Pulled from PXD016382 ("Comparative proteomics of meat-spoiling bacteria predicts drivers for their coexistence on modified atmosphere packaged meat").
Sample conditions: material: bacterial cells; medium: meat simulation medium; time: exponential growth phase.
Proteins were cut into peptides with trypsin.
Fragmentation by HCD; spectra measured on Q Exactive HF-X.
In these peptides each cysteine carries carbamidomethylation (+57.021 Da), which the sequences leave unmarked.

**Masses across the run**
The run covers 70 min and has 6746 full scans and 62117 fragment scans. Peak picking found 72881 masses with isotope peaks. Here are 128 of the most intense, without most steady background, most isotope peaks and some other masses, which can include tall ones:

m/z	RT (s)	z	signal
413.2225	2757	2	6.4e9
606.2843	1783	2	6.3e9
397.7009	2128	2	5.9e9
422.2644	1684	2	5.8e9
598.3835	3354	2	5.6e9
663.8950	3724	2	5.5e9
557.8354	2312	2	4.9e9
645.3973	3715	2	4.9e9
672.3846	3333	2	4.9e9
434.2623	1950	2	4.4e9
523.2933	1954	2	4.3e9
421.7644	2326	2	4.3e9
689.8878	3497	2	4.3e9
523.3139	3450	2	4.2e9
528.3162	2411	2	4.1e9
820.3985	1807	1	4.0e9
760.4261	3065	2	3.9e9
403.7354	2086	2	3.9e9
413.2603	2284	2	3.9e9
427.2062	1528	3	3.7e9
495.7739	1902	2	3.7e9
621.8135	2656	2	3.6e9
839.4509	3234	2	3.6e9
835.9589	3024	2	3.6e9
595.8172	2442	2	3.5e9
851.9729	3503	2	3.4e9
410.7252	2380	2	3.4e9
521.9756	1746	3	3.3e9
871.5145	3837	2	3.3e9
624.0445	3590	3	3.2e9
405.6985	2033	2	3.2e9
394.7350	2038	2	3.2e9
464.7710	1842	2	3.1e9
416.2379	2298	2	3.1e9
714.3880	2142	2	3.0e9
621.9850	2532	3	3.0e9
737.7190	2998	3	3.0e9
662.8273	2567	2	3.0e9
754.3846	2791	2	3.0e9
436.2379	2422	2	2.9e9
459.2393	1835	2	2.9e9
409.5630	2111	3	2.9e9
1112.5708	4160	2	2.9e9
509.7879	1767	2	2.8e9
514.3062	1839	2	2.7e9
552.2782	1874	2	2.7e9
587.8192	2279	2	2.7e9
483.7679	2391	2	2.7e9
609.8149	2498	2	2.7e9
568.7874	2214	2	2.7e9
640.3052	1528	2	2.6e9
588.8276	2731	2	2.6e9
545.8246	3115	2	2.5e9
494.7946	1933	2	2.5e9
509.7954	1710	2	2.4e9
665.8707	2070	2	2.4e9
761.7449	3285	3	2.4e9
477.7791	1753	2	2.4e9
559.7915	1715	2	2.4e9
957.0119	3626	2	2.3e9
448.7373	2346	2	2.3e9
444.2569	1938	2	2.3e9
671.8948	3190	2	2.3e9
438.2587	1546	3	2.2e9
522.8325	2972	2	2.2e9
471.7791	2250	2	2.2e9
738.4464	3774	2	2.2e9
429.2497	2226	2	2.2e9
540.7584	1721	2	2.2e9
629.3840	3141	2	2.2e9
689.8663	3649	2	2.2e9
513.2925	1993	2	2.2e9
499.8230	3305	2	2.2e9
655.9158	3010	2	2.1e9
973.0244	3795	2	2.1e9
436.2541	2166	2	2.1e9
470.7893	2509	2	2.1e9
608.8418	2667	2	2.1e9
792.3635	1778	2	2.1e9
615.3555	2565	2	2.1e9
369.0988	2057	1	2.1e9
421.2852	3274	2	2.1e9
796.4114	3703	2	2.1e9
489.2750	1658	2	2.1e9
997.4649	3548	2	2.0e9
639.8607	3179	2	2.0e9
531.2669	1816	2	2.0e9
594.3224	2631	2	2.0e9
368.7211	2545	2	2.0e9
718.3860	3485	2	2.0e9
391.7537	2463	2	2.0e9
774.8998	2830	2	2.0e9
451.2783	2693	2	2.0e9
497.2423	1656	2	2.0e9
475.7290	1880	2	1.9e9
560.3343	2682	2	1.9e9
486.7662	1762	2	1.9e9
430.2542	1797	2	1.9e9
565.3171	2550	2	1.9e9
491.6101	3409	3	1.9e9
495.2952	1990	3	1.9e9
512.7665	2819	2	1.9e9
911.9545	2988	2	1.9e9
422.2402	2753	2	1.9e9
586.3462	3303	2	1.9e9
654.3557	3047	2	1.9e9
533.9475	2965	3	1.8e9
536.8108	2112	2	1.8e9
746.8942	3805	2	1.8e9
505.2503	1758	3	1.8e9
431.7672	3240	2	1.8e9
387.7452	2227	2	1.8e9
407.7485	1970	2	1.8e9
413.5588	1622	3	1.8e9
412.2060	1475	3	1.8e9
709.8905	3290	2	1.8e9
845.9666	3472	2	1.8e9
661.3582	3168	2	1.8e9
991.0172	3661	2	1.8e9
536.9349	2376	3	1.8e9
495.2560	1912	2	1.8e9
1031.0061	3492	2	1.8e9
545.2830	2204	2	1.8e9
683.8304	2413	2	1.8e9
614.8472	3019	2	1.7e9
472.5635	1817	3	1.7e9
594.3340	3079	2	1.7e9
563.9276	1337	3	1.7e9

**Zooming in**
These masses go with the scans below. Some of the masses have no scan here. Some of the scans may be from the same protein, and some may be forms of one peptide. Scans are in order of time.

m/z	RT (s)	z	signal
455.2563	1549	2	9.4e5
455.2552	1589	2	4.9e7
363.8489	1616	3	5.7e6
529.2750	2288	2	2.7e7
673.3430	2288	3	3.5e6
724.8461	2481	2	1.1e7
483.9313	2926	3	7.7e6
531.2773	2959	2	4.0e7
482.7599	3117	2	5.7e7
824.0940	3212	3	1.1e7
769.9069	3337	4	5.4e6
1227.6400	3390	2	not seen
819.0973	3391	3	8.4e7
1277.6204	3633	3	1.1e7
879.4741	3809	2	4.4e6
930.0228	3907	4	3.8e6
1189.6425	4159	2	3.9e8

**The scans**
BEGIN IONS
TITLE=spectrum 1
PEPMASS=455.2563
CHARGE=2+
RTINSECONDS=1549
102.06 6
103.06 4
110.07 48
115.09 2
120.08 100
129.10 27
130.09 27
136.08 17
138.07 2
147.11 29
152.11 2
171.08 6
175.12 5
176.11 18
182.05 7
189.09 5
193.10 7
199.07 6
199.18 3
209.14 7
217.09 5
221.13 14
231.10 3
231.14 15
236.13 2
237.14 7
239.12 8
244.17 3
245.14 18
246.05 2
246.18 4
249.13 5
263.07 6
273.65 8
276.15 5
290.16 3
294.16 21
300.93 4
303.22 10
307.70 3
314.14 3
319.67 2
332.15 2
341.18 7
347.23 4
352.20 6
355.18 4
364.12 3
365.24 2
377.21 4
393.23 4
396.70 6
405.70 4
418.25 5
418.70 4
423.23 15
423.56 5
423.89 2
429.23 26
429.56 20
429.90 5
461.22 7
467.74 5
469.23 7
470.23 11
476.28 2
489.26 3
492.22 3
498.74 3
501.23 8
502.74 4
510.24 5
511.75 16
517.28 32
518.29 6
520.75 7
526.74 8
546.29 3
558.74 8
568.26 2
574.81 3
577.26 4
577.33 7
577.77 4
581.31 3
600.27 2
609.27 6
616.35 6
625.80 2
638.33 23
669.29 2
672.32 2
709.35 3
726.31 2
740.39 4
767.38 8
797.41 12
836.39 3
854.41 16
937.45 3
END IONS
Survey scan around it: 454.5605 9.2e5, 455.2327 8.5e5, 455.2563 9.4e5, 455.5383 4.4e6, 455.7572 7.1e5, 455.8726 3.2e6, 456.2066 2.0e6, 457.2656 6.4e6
Shortlist:
  GVHVPSTGR (high)
Annotation: imm(H) 110.07, a2 129.10, y1 175.12, b3-H2O 276.15, b3 294.16, a4 365.24, y7(2+) 377.21, b4 393.23, y5 517.28, y6 616.35
Probably mixed in: FTDM[+15.9949]SEGYDRK (3+, m/z 455.54): y1 147.11, b2 249.13, y2 303.22, y3 418.25, y5 638.33, y6 767.38, y7 854.41

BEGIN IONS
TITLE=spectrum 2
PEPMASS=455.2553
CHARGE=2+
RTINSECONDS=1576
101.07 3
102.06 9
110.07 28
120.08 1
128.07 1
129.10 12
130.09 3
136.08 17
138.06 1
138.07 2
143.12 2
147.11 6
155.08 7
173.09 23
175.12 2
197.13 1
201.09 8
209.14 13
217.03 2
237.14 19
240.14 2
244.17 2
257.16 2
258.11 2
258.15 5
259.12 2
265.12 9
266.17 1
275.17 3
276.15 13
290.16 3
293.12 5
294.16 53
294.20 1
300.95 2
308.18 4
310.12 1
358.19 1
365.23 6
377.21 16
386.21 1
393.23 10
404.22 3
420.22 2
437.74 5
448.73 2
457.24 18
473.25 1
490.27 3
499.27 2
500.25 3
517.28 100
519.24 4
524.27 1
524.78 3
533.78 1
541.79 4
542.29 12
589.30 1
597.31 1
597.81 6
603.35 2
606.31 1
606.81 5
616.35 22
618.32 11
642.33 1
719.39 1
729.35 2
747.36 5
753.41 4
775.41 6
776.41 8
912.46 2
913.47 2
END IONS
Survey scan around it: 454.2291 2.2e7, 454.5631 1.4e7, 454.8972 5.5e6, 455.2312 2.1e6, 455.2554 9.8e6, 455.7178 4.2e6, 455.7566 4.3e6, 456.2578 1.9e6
The same precursor as scan 1 and at about the same time. Shared peaks include scan 1's b3, b4, y1, y5, y6 and y7(2+).
Shortlist:
  GVHVPSTGR (very high)
Annotation: imm(H) 110.07, a2 129.10, y1 175.12, VP internal 197.13, VH-CO internal 209.14, VH internal 237.14, a3 266.17, b3-H2O 276.15, b3 294.16, a4 365.23, y7(2+) 377.21, b4 393.23, y4 420.22, y5-H2O 499.27, y5-NH3 500.25, y5 517.28, y6 616.35, y7 753.41

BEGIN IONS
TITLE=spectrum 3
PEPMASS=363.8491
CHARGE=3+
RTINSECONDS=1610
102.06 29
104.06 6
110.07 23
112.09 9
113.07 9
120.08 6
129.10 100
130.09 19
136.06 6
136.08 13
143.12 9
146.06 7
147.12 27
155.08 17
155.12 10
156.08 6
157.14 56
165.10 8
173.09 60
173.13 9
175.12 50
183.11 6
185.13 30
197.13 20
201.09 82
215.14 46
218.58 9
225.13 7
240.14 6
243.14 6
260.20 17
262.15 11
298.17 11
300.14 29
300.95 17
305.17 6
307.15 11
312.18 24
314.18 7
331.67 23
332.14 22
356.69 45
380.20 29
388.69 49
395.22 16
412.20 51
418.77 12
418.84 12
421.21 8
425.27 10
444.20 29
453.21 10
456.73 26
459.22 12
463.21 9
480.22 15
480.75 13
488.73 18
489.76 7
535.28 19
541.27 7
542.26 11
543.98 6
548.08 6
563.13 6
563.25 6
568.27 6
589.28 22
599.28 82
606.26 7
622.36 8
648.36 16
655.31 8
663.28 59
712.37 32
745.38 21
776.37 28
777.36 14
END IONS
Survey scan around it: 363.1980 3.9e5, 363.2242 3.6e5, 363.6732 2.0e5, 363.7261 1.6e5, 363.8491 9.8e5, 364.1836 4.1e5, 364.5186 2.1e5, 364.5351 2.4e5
Shortlist:
  IAELGM[+15.9949]M[+15.9949]HR (very high)
Annotation: imm(E) 102.06, imm(M) 104.06, imm(H) 110.07, imm(R-NH3) 112.09, a2 157.14, y1 175.12, b2 185.13, y5-CH4SO(2+) 300.14, y2 312.18, b3 314.18, y5(2+) 332.14, y6-CH4SO(2+) 356.69, y6(2+) 388.69, y3-CH4SO 395.22, y7-H2O(2+) 444.20, y7(2+) 453.21, y8-CH4SO(2+) 456.73, y3 459.22, y8(2+) 488.73, y4-CH4SO 542.26, y5-CH4SO 599.28, y4 606.26, y5 663.28, y6-CH4SO 712.37, y6 776.37

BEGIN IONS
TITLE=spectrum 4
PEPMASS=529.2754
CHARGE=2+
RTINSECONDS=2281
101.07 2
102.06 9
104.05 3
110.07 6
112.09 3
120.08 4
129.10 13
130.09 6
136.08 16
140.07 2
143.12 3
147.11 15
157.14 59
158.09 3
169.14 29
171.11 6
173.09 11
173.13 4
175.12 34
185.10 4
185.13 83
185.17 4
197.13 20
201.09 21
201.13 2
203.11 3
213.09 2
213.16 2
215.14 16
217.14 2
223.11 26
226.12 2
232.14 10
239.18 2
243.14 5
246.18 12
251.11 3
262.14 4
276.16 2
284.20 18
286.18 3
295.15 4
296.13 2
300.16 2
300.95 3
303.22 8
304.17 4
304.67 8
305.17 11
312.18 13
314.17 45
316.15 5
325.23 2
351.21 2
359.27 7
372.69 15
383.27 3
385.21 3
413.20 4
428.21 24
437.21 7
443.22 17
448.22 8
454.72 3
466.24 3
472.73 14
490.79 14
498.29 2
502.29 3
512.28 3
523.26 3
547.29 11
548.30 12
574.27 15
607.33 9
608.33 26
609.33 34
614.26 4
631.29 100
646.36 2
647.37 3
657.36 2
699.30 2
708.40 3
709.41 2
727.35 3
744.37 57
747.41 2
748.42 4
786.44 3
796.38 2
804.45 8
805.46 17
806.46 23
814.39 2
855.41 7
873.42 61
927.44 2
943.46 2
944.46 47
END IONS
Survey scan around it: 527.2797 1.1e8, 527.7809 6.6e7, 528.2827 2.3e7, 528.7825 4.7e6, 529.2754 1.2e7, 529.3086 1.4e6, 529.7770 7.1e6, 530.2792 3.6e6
Relative to scan 3, this peptide measures about 31.99 Da lighter. Shared peaks include scan 3's b2, b3, y1 and y2. Moved by the same mass, divided by the ion's charge: scan 3's y4 to 574.27, y5 to 631.29, y5(2+) to 316.15, y6 to 744.37, y6(2+) to 372.69.
Shortlist:
  IAELGMMHR (very high)
Annotation: imm(E) 102.06, imm(M) 104.05, imm(H) 110.07, imm(R-NH3) 112.09, LG-CO internal 143.12, a2 157.14, y1-NH3 158.09, LG internal 171.11, AE-CO internal 173.09, y1 175.12, b2 185.13, AE internal 201.09, EL-CO internal 215.14, EL internal 243.14, a3 286.18, y2-NH3 295.15, ELG internal 300.16, y2 312.18, b3 314.17, y5(2+) 316.15, y6(2+) 372.69, y7-H2O(2+) 428.21, y7(2+) 437.21, y3 443.22, y8(2+) 472.73, y4 574.27, y5-NH3 614.26, y5 631.29, y6-NH3 727.35, y6 744.37, y7-H2O 855.41, y7 873.42, y8 944.46

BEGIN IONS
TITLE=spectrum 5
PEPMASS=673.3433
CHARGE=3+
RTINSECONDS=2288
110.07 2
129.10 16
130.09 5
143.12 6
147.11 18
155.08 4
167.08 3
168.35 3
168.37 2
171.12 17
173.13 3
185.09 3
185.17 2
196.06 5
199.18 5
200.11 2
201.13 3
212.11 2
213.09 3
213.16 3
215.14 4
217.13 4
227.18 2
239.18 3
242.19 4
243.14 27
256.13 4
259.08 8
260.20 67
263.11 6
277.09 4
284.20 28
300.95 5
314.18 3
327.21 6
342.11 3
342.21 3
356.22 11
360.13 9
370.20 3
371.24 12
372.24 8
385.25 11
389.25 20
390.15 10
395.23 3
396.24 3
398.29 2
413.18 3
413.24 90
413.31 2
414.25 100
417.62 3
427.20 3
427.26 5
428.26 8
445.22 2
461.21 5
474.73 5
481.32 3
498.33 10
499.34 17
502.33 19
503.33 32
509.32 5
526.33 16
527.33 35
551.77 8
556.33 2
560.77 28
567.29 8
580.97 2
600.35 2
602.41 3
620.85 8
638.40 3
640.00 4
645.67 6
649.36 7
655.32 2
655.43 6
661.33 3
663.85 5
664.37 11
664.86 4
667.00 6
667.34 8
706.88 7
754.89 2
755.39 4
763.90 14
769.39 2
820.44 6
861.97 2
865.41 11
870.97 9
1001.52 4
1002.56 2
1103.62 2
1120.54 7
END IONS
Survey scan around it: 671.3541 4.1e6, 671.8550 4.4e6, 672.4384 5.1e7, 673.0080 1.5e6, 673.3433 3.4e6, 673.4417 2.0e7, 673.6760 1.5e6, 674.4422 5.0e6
Shortlist:
  EM[+15.9949]TLNDGHTFVRPDQIK isolated at M+1 (very high)
Annotation: imm(H) 110.07, y1-H2O 129.10, y1-NH3 130.09, y1 147.11, b2-CH4SO 213.09, y2-H2O 242.19, b2-H2O 259.08, y2 260.20, b2 277.09, b3-H2O 360.13, y3-NH3 371.24, y7(2+) 428.26, y5 600.35, y10(2+) 620.85, y11(2+) 649.36, prec-H2O(3+) 667.00, prec-NH3(3+) 667.34, y12(2+) 706.88, y13-H2O(2+) 754.89, y13-NH3(2+) 755.39, y13(2+) 763.90, y14(2+) 820.44, y15-H2O(2+) 861.97, y15(2+) 870.97, y9 1103.62

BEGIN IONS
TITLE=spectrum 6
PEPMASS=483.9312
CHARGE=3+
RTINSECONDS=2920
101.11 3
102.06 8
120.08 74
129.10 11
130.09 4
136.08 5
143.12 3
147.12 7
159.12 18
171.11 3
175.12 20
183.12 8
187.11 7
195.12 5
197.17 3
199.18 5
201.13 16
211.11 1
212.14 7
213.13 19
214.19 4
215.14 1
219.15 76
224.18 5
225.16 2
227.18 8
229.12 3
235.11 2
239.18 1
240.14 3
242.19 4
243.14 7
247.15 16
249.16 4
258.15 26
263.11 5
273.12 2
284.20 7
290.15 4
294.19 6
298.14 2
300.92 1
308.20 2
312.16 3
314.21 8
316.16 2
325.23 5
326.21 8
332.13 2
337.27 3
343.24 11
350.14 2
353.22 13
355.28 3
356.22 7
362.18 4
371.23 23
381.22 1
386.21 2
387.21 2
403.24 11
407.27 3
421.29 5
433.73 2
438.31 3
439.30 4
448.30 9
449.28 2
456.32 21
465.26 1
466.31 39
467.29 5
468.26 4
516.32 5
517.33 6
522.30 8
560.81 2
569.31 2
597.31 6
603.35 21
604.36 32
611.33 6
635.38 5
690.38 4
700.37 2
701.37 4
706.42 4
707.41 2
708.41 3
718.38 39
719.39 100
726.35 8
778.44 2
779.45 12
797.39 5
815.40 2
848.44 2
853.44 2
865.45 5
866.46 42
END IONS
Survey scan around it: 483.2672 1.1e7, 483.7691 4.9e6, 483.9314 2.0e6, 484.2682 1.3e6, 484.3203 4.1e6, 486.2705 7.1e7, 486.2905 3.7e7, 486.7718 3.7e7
Shortlist:
  EVTREEALDLFK (very high)
Annotation: imm(K) 101.11, a1 102.06, imm(F) 120.08, y1-H2O 129.10, y1-NH3 130.09, y1 147.12, a2 201.13, b2-H2O 211.11, b2 229.12, y2 294.19, b3-H2O 312.16, y3 407.27, b4-H2O 468.26, y4 522.30, y9(2+) 560.81, b5-H2O 597.31, y10(2+) 611.33, y5 635.38, y6 706.42, b6-H2O 726.35, b7-H2O 797.39, b7 815.40
Probably mixed in: VFDSLLDR (2+, m/z 482.77): y1 175.12, b2 247.15, y2 290.15, b3 362.18, y3 403.24, y4 516.32, y5 603.35, y6 718.38, y7 865.45

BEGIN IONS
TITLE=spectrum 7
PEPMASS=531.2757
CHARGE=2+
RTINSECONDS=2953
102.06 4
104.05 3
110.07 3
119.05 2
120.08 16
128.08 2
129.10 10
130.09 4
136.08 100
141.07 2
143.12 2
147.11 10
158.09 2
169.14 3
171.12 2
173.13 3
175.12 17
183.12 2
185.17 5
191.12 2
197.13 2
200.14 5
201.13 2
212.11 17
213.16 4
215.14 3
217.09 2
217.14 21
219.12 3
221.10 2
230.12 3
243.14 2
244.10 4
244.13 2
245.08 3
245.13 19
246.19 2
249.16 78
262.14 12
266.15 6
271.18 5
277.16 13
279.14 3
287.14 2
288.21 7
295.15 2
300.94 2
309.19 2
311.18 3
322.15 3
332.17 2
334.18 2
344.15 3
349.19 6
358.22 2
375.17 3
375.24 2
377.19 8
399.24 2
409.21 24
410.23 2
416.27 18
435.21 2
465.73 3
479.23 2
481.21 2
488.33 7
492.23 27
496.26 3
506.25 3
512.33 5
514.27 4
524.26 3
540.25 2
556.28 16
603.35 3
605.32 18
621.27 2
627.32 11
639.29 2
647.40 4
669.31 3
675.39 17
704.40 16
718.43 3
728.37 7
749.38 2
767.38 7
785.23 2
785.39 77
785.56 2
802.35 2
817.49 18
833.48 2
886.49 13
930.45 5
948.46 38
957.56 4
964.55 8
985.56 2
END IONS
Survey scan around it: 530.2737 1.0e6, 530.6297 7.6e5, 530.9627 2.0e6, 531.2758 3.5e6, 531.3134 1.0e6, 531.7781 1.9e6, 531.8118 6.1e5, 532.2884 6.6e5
Shortlist:
  IYGTAFFDK (very high)
Annotation: imm(F) 120.08, y1-H2O 129.10, y1-NH3 130.09, imm(Y) 136.08, y1 147.11, AF-CO internal 191.12, GTA-H2O internal 212.11, AF internal 219.12, YG internal 221.10, GTA internal 230.12, y2-H2O 244.13, a2 249.16, y2 262.14, b2 277.16, FF internal 295.15, YGT internal 322.15, b3 334.18, GTAF internal 377.19, y3 409.21, y8-H2O(2+) 465.73, AFFD internal 481.21, y4 556.28, y5 627.32, y6 728.37, y7-H2O 767.38, y7 785.39, y8-H2O 930.45, y8 948.46

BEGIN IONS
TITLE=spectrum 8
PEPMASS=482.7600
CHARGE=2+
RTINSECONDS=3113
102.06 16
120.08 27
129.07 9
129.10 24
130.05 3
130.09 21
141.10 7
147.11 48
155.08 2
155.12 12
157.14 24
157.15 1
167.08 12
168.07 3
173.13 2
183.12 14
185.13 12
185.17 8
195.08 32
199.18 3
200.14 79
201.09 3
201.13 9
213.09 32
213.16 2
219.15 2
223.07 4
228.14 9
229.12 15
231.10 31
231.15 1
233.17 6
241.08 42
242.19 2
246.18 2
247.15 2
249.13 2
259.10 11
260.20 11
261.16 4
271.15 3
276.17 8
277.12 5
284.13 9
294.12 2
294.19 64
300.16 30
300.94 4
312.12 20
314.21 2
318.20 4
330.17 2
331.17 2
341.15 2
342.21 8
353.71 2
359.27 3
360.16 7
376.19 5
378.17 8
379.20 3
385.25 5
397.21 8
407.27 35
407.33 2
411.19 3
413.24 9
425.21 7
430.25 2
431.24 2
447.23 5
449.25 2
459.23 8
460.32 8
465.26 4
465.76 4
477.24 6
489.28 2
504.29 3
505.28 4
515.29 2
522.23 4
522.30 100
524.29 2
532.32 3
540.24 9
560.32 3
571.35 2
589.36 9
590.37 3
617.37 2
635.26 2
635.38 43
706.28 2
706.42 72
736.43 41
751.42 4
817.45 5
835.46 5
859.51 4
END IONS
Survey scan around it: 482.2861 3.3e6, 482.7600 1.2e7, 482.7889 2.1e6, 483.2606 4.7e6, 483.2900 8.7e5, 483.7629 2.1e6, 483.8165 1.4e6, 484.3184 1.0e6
Compared with scan 6, this peptide measures about 485.27 Da lighter. The peaks in common include scan 6's y1, y2, y3, y4, y5 and y6.
Shortlist:
  EEALDLFK (very high)
Annotation: a1 102.06, imm(F) 120.08, y1-H2O 129.10, y1-NH3 130.09, y1 147.11, AL-CO internal 157.14, AL internal 185.13, EA internal 201.09, LD-CO internal 201.13, LD internal 229.12, a2 231.10, LF-CO internal 233.17, b2-H2O 241.08, b2 259.10, LF internal 261.16, y2-H2O 276.17, y2 294.19, ALD internal 300.16, b3-H2O 312.12, y5(2+) 318.20, LDL internal 342.21, y6(2+) 353.71, DLF internal 376.19, y3 407.27, ALDL internal 413.24, b4-H2O 425.21, LDLF internal 489.28, y4-H2O 504.29, y4 522.30, b5-H2O 540.24, y5-H2O 617.37, y5 635.38, y6 706.42, y7-H2O 817.45, y7 835.46
Probably mixed in: NIFETVIK (2+, m/z 482.29): b2 228.14, y2 260.20, y3 359.27, y4 460.32, y5 589.36, y6 736.43

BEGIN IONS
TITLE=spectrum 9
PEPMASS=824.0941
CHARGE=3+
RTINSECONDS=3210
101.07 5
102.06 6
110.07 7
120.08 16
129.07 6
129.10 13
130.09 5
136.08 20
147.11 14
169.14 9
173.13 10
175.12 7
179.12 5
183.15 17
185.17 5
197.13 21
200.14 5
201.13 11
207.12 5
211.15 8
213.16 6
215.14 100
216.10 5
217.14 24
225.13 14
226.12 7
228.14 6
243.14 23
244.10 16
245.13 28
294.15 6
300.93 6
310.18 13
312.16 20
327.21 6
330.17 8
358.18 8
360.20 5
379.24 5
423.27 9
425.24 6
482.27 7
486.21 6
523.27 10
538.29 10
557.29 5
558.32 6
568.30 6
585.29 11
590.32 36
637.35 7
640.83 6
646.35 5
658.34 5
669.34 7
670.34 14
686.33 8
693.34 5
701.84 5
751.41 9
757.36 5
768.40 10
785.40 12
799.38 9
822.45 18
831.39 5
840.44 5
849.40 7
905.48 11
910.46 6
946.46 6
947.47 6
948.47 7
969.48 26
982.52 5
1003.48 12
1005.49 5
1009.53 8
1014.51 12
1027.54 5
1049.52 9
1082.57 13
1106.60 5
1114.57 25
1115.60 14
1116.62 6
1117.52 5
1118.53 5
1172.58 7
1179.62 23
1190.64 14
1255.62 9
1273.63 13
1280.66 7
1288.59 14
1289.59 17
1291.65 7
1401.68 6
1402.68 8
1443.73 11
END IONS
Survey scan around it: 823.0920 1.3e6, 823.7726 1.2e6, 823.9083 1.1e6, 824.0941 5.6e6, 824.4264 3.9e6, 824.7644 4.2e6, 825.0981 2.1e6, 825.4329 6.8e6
Shortlist:
  EISLGYQHVYTPIM[+15.9949]ANVDLYK (very high)
Annotation: imm(Q) 101.07, a1 102.06, imm(H) 110.07, y1-H2O 129.10, y1-NH3 130.09, imm(Y) 136.08, y1 147.11, IS-CO internal 173.13, PI-CO internal 183.15, IS internal 201.13, PI internal 211.15, a2 215.14, b2-H2O 225.13, b2 243.14, y2 310.18, b3-H2O 312.16, b3 330.17, PIM[+15.9949] internal 358.18, y3 423.27, b4-H2O 425.24, b5-H2O 482.27, GYQH internal 486.21, y4 538.29, y10-CH4SO(2+) 558.32, y10(2+) 590.32, y6 751.41, y7 822.45, y14(2+) 840.44, y8-CH4SO 905.48, b8-H2O 910.46, y8 969.48, y17-CH4SO(2+) 982.52, b9-H2O 1009.53, y17(2+) 1014.51, b9 1027.54, y9 1082.57, y19(2+) 1114.57, b10-H2O 1172.58, y10 1179.62, b11-H2O 1273.63, y11 1280.66, b11 1291.65, y12 1443.73
Probably mixed in: IMIGNNGFEFYNAR (2+, m/z 823.40): y1 175.12, b2 245.13, y3 360.20, y4 523.27, y5 670.34, y6 799.38, y7 946.46, y8 1003.48, y9 1117.52, y11 1288.59

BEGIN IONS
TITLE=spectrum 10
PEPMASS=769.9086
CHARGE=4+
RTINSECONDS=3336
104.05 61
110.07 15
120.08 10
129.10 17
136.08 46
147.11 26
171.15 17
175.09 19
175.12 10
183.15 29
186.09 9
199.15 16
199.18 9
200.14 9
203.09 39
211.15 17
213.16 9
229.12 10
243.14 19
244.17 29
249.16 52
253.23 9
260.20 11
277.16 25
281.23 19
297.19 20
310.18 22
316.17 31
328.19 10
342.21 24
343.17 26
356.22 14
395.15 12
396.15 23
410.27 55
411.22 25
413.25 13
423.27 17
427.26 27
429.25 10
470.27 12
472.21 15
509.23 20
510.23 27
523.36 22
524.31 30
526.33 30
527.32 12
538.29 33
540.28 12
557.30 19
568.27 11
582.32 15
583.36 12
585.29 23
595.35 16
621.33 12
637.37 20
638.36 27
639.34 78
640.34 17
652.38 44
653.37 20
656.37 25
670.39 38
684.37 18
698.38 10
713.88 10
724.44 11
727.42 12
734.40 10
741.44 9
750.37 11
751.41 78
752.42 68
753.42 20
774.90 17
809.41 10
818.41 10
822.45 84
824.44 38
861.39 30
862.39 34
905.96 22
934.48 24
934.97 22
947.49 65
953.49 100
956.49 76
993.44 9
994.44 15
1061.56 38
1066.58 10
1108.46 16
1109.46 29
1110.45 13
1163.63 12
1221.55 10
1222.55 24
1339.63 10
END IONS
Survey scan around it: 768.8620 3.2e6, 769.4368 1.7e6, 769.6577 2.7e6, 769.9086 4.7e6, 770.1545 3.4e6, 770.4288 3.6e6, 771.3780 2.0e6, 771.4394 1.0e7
Shortlist:
  YITDKEISLGYQHVYTPIMANVDLYK isolated at M+2 (very high)
Annotation: imm(M) 104.05, imm(H) 110.07, y1-H2O 129.10, imm(Y) 136.08, y1 147.11, a2 249.16, b2 277.16, y2 310.18, IMA internal 316.17, VDL internal 328.19, y3 423.27, y4 538.29, y10(2+) 582.32, b5 621.33, y5 637.37, b6 750.37, y6 751.41, b13(2+) 774.90, y7 822.45, b14(2+) 824.44, b15(2+) 905.96, b16-H2O(2+) 947.49, y8 953.49, b16(2+) 956.49, b18(2+) 1061.56, y9 1066.58, y10 1163.63

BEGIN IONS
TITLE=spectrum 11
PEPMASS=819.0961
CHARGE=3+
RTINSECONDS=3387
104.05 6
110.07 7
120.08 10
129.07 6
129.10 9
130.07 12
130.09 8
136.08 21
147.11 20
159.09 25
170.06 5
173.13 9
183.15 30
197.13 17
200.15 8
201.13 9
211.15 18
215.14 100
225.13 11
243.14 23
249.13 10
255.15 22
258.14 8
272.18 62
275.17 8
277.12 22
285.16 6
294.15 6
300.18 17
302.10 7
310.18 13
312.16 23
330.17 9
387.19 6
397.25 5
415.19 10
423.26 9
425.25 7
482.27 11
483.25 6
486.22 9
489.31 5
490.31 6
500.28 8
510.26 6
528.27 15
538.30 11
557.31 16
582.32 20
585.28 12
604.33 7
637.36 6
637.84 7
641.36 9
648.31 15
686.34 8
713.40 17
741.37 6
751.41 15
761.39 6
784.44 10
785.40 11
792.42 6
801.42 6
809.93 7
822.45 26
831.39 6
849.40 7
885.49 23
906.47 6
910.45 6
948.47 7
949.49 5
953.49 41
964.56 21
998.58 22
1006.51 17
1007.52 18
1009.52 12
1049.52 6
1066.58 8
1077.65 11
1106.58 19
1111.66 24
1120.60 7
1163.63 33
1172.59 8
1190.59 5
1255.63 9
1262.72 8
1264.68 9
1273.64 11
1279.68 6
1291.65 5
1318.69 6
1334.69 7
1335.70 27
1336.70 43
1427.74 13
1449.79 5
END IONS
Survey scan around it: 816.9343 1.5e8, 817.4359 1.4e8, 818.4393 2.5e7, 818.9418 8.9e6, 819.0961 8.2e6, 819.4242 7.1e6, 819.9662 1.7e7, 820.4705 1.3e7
Shortlist:
  EISLGYQHVYTPIMANVDLYK isolated at M+1 (very high)
Annotation: imm(M) 104.05, imm(H) 110.07, y1-H2O 129.10, y1-NH3 130.09, imm(Y) 136.08, y1 147.11, IS-CO internal 173.13, PI-CO internal 183.15, IS internal 201.13, PI internal 211.15, a2 215.14, b2-H2O 225.13, b2 243.14, ANV internal 285.16, y2 310.18, b3-H2O 312.16, b3 330.17, y3 423.26, b4-H2O 425.25, b5-H2O 482.27, GYQH internal 486.22, b5 500.28, y4 538.30, y10(2+) 582.32, y5 637.36, b12-NH3(2+) 686.34, y6 751.41, y7 822.45, b8-H2O 910.45, y8 953.49, y17(2+) 1006.51, b9-H2O 1009.52, y9 1066.58, y19(2+) 1106.58, y10 1163.63, b10-H2O 1172.59, b10 1190.59, y11 1264.68, b11-H2O 1273.64, b11 1291.65, y12 1427.74

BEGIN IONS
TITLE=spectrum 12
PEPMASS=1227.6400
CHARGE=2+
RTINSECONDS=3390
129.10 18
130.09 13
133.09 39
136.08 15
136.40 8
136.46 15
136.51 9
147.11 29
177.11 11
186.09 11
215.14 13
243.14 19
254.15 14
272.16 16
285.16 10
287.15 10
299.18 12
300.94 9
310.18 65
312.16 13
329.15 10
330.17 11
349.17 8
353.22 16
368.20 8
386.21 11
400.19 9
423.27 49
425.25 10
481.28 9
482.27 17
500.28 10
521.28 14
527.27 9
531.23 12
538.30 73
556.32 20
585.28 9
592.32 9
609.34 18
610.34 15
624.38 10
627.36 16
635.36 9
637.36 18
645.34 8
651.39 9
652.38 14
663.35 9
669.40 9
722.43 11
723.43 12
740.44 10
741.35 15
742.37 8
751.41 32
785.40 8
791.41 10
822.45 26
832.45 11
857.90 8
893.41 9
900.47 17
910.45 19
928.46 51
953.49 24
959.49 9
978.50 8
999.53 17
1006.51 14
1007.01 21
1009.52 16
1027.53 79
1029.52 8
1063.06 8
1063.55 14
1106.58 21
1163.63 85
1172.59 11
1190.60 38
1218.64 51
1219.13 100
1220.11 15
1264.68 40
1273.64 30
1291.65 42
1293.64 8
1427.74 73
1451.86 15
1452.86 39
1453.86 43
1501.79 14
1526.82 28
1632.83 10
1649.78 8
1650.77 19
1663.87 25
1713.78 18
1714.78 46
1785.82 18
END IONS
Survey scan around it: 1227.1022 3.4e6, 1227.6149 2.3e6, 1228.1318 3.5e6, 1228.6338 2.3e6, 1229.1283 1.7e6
Compared with scan 9, this peptide measures about 16.00 Da lighter. Recurring here: that scan's b9, b11, y1, y2, y3, y4, y6 and y7. Moved by the same mass, divided by the ion's charge: scan 9's y8 to 953.49, y10 to 1163.63, y11 to 1264.68, y12 to 1427.74, y14(2+) to 832.45.
Shortlist:
  EISLGYQHVYTPIMANVDLYK (very high)
Annotation: y1-H2O 129.10, y1-NH3 130.09, imm(Y) 136.08, y1 147.11, AN internal 186.09, a2 215.14, b2 243.14, ANV internal 285.16, y2 310.18, b3-H2O 312.16, NVD internal 329.15, b3 330.17, ANVD internal 400.19, y3 423.27, b4-H2O 425.25, b5-H2O 482.27, b5 500.28, PIMAN internal 527.27, y4 538.30, y5 637.36, b6-H2O 645.34, b6 663.35, y6 751.41, b7 791.41, y7 822.45, y14(2+) 832.45, a8 900.47, b8-H2O 910.45, b8 928.46, y8 953.49, a9 999.53, y17(2+) 1006.51, y17(2+) M+1 1007.01, b9-H2O 1009.52, b9 1027.53, y18(2+) 1063.06, y18(2+) M+1 1063.55, y19(2+) 1106.58, y10 1163.63, b10-H2O 1172.59, b10 1190.60, prec-H2O(2+) 1218.64, prec-NH3(2+) 1219.13, y11 1264.68, b11-H2O 1273.64, b11 1291.65, y12 1427.74, b13 1501.79, y13 1526.82, b14 1632.83, y14 1663.87
Probably mixed in: GITVNAIAPGFIETDM[+15.9949]TDELSDK (2+, m/z 1227.10): b3 272.16, y3 349.17, b6 556.32, b7 669.40, b8 740.44, y15 1713.78

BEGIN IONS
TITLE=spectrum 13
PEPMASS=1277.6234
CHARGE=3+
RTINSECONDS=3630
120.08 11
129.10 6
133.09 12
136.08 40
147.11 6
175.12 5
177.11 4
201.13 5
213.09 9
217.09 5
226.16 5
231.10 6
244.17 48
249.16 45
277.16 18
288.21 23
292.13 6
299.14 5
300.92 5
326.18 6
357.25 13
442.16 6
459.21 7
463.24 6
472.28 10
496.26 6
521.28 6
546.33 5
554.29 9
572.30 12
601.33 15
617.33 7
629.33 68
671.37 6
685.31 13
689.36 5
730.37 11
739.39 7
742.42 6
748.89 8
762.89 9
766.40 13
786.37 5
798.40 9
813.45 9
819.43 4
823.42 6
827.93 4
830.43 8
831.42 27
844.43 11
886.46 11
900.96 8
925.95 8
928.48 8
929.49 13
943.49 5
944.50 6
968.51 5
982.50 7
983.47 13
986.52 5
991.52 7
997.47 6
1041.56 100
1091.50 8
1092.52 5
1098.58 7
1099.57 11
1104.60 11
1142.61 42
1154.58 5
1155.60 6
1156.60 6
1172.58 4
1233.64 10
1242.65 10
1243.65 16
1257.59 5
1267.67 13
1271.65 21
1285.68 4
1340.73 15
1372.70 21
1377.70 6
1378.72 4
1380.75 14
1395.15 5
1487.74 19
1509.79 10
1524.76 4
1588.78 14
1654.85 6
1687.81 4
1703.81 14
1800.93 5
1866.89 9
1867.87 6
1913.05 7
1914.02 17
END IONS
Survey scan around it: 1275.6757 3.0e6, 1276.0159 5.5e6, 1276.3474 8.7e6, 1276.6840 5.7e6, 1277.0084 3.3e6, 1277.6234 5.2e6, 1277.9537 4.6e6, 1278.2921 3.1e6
Shortlist:
  LYPDIHFGVGPAIESGFYYDTDTETPITEEDLPK isolated at M+1 (very high)
Annotation: imm(F) 120.08, y1-H2O 129.10, imm(Y) 136.08, y1 147.11, PD internal 213.09, ES internal 217.09, y2-H2O 226.16, TE internal 231.10, y2 244.17, a2 249.16, b2 277.16, SGF internal 292.13, PDI internal 326.18, y3 357.25, b8-H2O(2+) 463.24, y4 472.28, y9(2+) 521.28, y5 601.33, PITEED internal 685.31, y6 730.37, b6 739.39, y7 831.42, b7 886.46, b17(2+) 900.96, b8 943.49, y8 944.50, b18(2+) 982.50, y9 1041.56, b10 1099.57, y10 1142.61, b12 1267.67, y11 1271.65, y12 1372.70, b13 1380.75, b25(2+) 1395.15, y13 1487.74, b14 1509.79, y14 1588.78, y15 1703.81, b17 1800.93, y16 1866.89

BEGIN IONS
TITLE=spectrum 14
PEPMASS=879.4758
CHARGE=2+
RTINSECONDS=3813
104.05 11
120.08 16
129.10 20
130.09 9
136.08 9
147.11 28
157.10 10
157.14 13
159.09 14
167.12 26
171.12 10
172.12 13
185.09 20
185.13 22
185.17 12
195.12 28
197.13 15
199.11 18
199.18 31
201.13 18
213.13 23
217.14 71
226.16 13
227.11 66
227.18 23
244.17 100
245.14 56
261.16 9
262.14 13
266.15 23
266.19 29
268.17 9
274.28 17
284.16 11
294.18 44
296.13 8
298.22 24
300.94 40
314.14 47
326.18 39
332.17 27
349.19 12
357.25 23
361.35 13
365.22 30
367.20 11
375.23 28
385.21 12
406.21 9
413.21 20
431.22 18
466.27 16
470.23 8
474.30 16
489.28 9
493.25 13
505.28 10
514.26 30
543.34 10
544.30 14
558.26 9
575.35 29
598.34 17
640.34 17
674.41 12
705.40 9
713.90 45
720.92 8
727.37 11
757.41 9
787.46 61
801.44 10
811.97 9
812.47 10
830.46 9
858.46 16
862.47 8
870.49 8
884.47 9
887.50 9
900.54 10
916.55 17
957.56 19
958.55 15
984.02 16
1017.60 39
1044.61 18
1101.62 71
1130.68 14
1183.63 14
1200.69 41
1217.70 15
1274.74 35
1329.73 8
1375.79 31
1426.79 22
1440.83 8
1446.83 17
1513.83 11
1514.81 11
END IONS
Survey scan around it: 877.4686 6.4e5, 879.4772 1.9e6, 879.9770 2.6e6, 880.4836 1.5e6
Shortlist:
  MISPEVGSGLPFWLPK (very high)
Annotation: imm(M) 104.05, imm(F) 120.08, y1-H2O 129.10, y1-NH3 130.09, y1 147.11, imm(W) 159.09, a2 217.14, y2-H2O 226.16, y2 244.17, b2 245.14, GLP internal 268.17, SPE-H2O internal 296.13, SPE internal 314.14, PEV internal 326.18, b3 332.17, y3 357.25, SPEV internal 413.21, PFW internal 431.22, PEVGS internal 470.23, y4 543.34, LPFW internal 544.30, b5 558.26, y13(2+) 713.90, y14(2+) 757.41, y6 787.46, y7 900.54, y8 957.56, y9 1044.61, y10 1101.62, y11 1200.69, y12 1329.73, y13 1426.79, y14 1513.83, b14 1514.81

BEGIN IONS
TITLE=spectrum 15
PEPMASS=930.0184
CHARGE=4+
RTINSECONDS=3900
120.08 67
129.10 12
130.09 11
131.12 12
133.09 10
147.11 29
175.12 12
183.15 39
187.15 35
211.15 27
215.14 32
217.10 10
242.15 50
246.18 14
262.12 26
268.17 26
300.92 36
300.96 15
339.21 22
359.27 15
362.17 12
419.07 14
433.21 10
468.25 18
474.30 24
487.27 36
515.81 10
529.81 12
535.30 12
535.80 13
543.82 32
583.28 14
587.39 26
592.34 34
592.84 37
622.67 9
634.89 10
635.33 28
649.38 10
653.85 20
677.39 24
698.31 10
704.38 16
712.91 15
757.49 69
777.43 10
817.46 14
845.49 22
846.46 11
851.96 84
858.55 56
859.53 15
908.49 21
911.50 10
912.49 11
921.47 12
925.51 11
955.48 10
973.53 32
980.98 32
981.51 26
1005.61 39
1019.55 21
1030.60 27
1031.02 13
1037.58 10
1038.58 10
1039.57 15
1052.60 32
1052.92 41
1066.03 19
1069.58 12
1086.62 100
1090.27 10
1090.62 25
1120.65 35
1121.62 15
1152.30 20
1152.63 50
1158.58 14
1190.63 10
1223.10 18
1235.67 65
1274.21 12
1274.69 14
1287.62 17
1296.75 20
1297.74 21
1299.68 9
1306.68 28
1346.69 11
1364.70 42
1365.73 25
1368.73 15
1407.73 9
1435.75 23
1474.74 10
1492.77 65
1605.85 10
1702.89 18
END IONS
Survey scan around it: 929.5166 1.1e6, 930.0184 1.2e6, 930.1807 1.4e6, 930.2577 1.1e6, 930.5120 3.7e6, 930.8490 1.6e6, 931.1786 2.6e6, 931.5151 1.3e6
Shortlist:
  FNGELVDLVRPLEVDGSLEIITPDHEDALQIIR isolated at M+1 (very low)
  FNGELVDLVRPLEVDGSLEIITPDHEDALQILR isolated at M+1 (very low)
Annotation, assuming the first: imm(F) 120.08, y1 175.12, b2 262.12, y11(2+) 653.85, b12(2+) 677.39, y12(2+) 704.38, y14(2+) 817.46, prec-NH3(4+) 925.51, y17-NH3(2+) 973.53, y27(3+) 1019.55, y28(3+) 1052.60, y29(3+) 1090.27, y31(3+) 1152.30, y31(3+) M+1 1152.63, y11 1306.68, y12 1407.73, b26-H2O(2+) 1435.75

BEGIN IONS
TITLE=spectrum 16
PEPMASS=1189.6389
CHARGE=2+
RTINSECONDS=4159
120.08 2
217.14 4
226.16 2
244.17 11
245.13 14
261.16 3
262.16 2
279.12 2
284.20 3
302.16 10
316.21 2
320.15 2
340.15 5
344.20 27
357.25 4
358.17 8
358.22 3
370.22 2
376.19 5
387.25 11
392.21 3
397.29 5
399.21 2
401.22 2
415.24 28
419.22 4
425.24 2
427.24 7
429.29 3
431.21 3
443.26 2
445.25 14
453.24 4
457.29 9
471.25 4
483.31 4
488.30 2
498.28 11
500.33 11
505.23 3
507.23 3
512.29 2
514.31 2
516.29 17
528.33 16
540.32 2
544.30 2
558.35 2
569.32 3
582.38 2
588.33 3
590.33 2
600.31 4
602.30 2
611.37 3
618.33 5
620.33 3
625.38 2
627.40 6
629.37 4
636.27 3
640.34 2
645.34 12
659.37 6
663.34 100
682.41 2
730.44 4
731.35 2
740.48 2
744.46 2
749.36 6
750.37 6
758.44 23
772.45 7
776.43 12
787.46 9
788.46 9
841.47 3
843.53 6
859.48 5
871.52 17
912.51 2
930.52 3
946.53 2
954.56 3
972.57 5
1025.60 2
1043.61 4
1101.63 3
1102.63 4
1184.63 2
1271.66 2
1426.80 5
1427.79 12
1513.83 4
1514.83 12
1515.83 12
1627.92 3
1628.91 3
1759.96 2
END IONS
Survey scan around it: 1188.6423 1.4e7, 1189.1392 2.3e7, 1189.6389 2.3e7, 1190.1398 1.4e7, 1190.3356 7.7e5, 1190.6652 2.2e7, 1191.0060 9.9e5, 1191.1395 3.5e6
Shortlist:
  ELDLFMISPEVGSGLPFWLPK isolated at M+3 (high)
Annotation: imm(F) 120.08, y2-H2O 226.16, y2 244.17, b3-H2O 340.15, y3 357.25, b3 358.17, a4 443.26, b4-H2O 453.24, b4 471.25, b5-H2O 600.31, b6-H2O 731.35, b6 749.36, b6 M+1 750.37, y6 787.46, y6 M+1 788.46, y10 1101.63, y10 M+1 1102.63, y13 1426.80, y13 M+1 1427.79, y14 1513.83, y14 M+1 1514.83, y14 M+2 1515.83

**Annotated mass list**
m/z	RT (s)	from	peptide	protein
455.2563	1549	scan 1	GVHVPSTGR	thrS
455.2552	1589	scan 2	GVHVPSTGR	thrS
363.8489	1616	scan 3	IAELGM[+15.9949]M[+15.9949]HR	thrS
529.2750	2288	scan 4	IAELGMMHR	thrS
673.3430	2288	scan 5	EM[+15.9949]TLNDGHTFVRPDQIK isolated at M+1	thrS
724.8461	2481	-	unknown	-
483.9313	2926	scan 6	EVTREEALDLFK	thrS
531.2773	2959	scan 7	IYGTAFFDK	thrS
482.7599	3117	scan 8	EEALDLFK	thrS
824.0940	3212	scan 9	EISLGYQHVYTPIM[+15.9949]ANVDLYK	thrS
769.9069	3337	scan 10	YITDKEISLGYQHVYTPIMANVDLYK isolated at M+2	thrS
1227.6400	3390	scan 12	EISLGYQHVYTPIMANVDLYK	thrS
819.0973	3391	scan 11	EISLGYQHVYTPIMANVDLYK isolated at M+1	thrS
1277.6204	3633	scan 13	LYPDIHFGVGPAIESGFYYDTDTETPITEEDLPK isolated at M+1	thrS
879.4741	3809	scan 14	MISPEVGSGLPFWLPK	thrS
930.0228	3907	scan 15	FNGELVDLVRPLEVDGSLEIITPDHEDALQIIR isolated at M+1 (only a guess)	thrS, if the peptide is right
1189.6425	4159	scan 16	ELDLFMISPEVGSGLPFWLPK isolated at M+3	thrS

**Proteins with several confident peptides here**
- Scans 1, 2, 3, 4, 5, 6, 7, 8, 9, 10, 11, 12, 13, 14 and 16: 11 peptides of Threonine--tRNA ligase (thrS, A0A2R7ZZW9). These scans cover residues 88-121, 140-151, 183-191, 217-225, 249-269, 280-305, 357-365 and 380-396 of its 645 residues. Scan 15 may belong here too.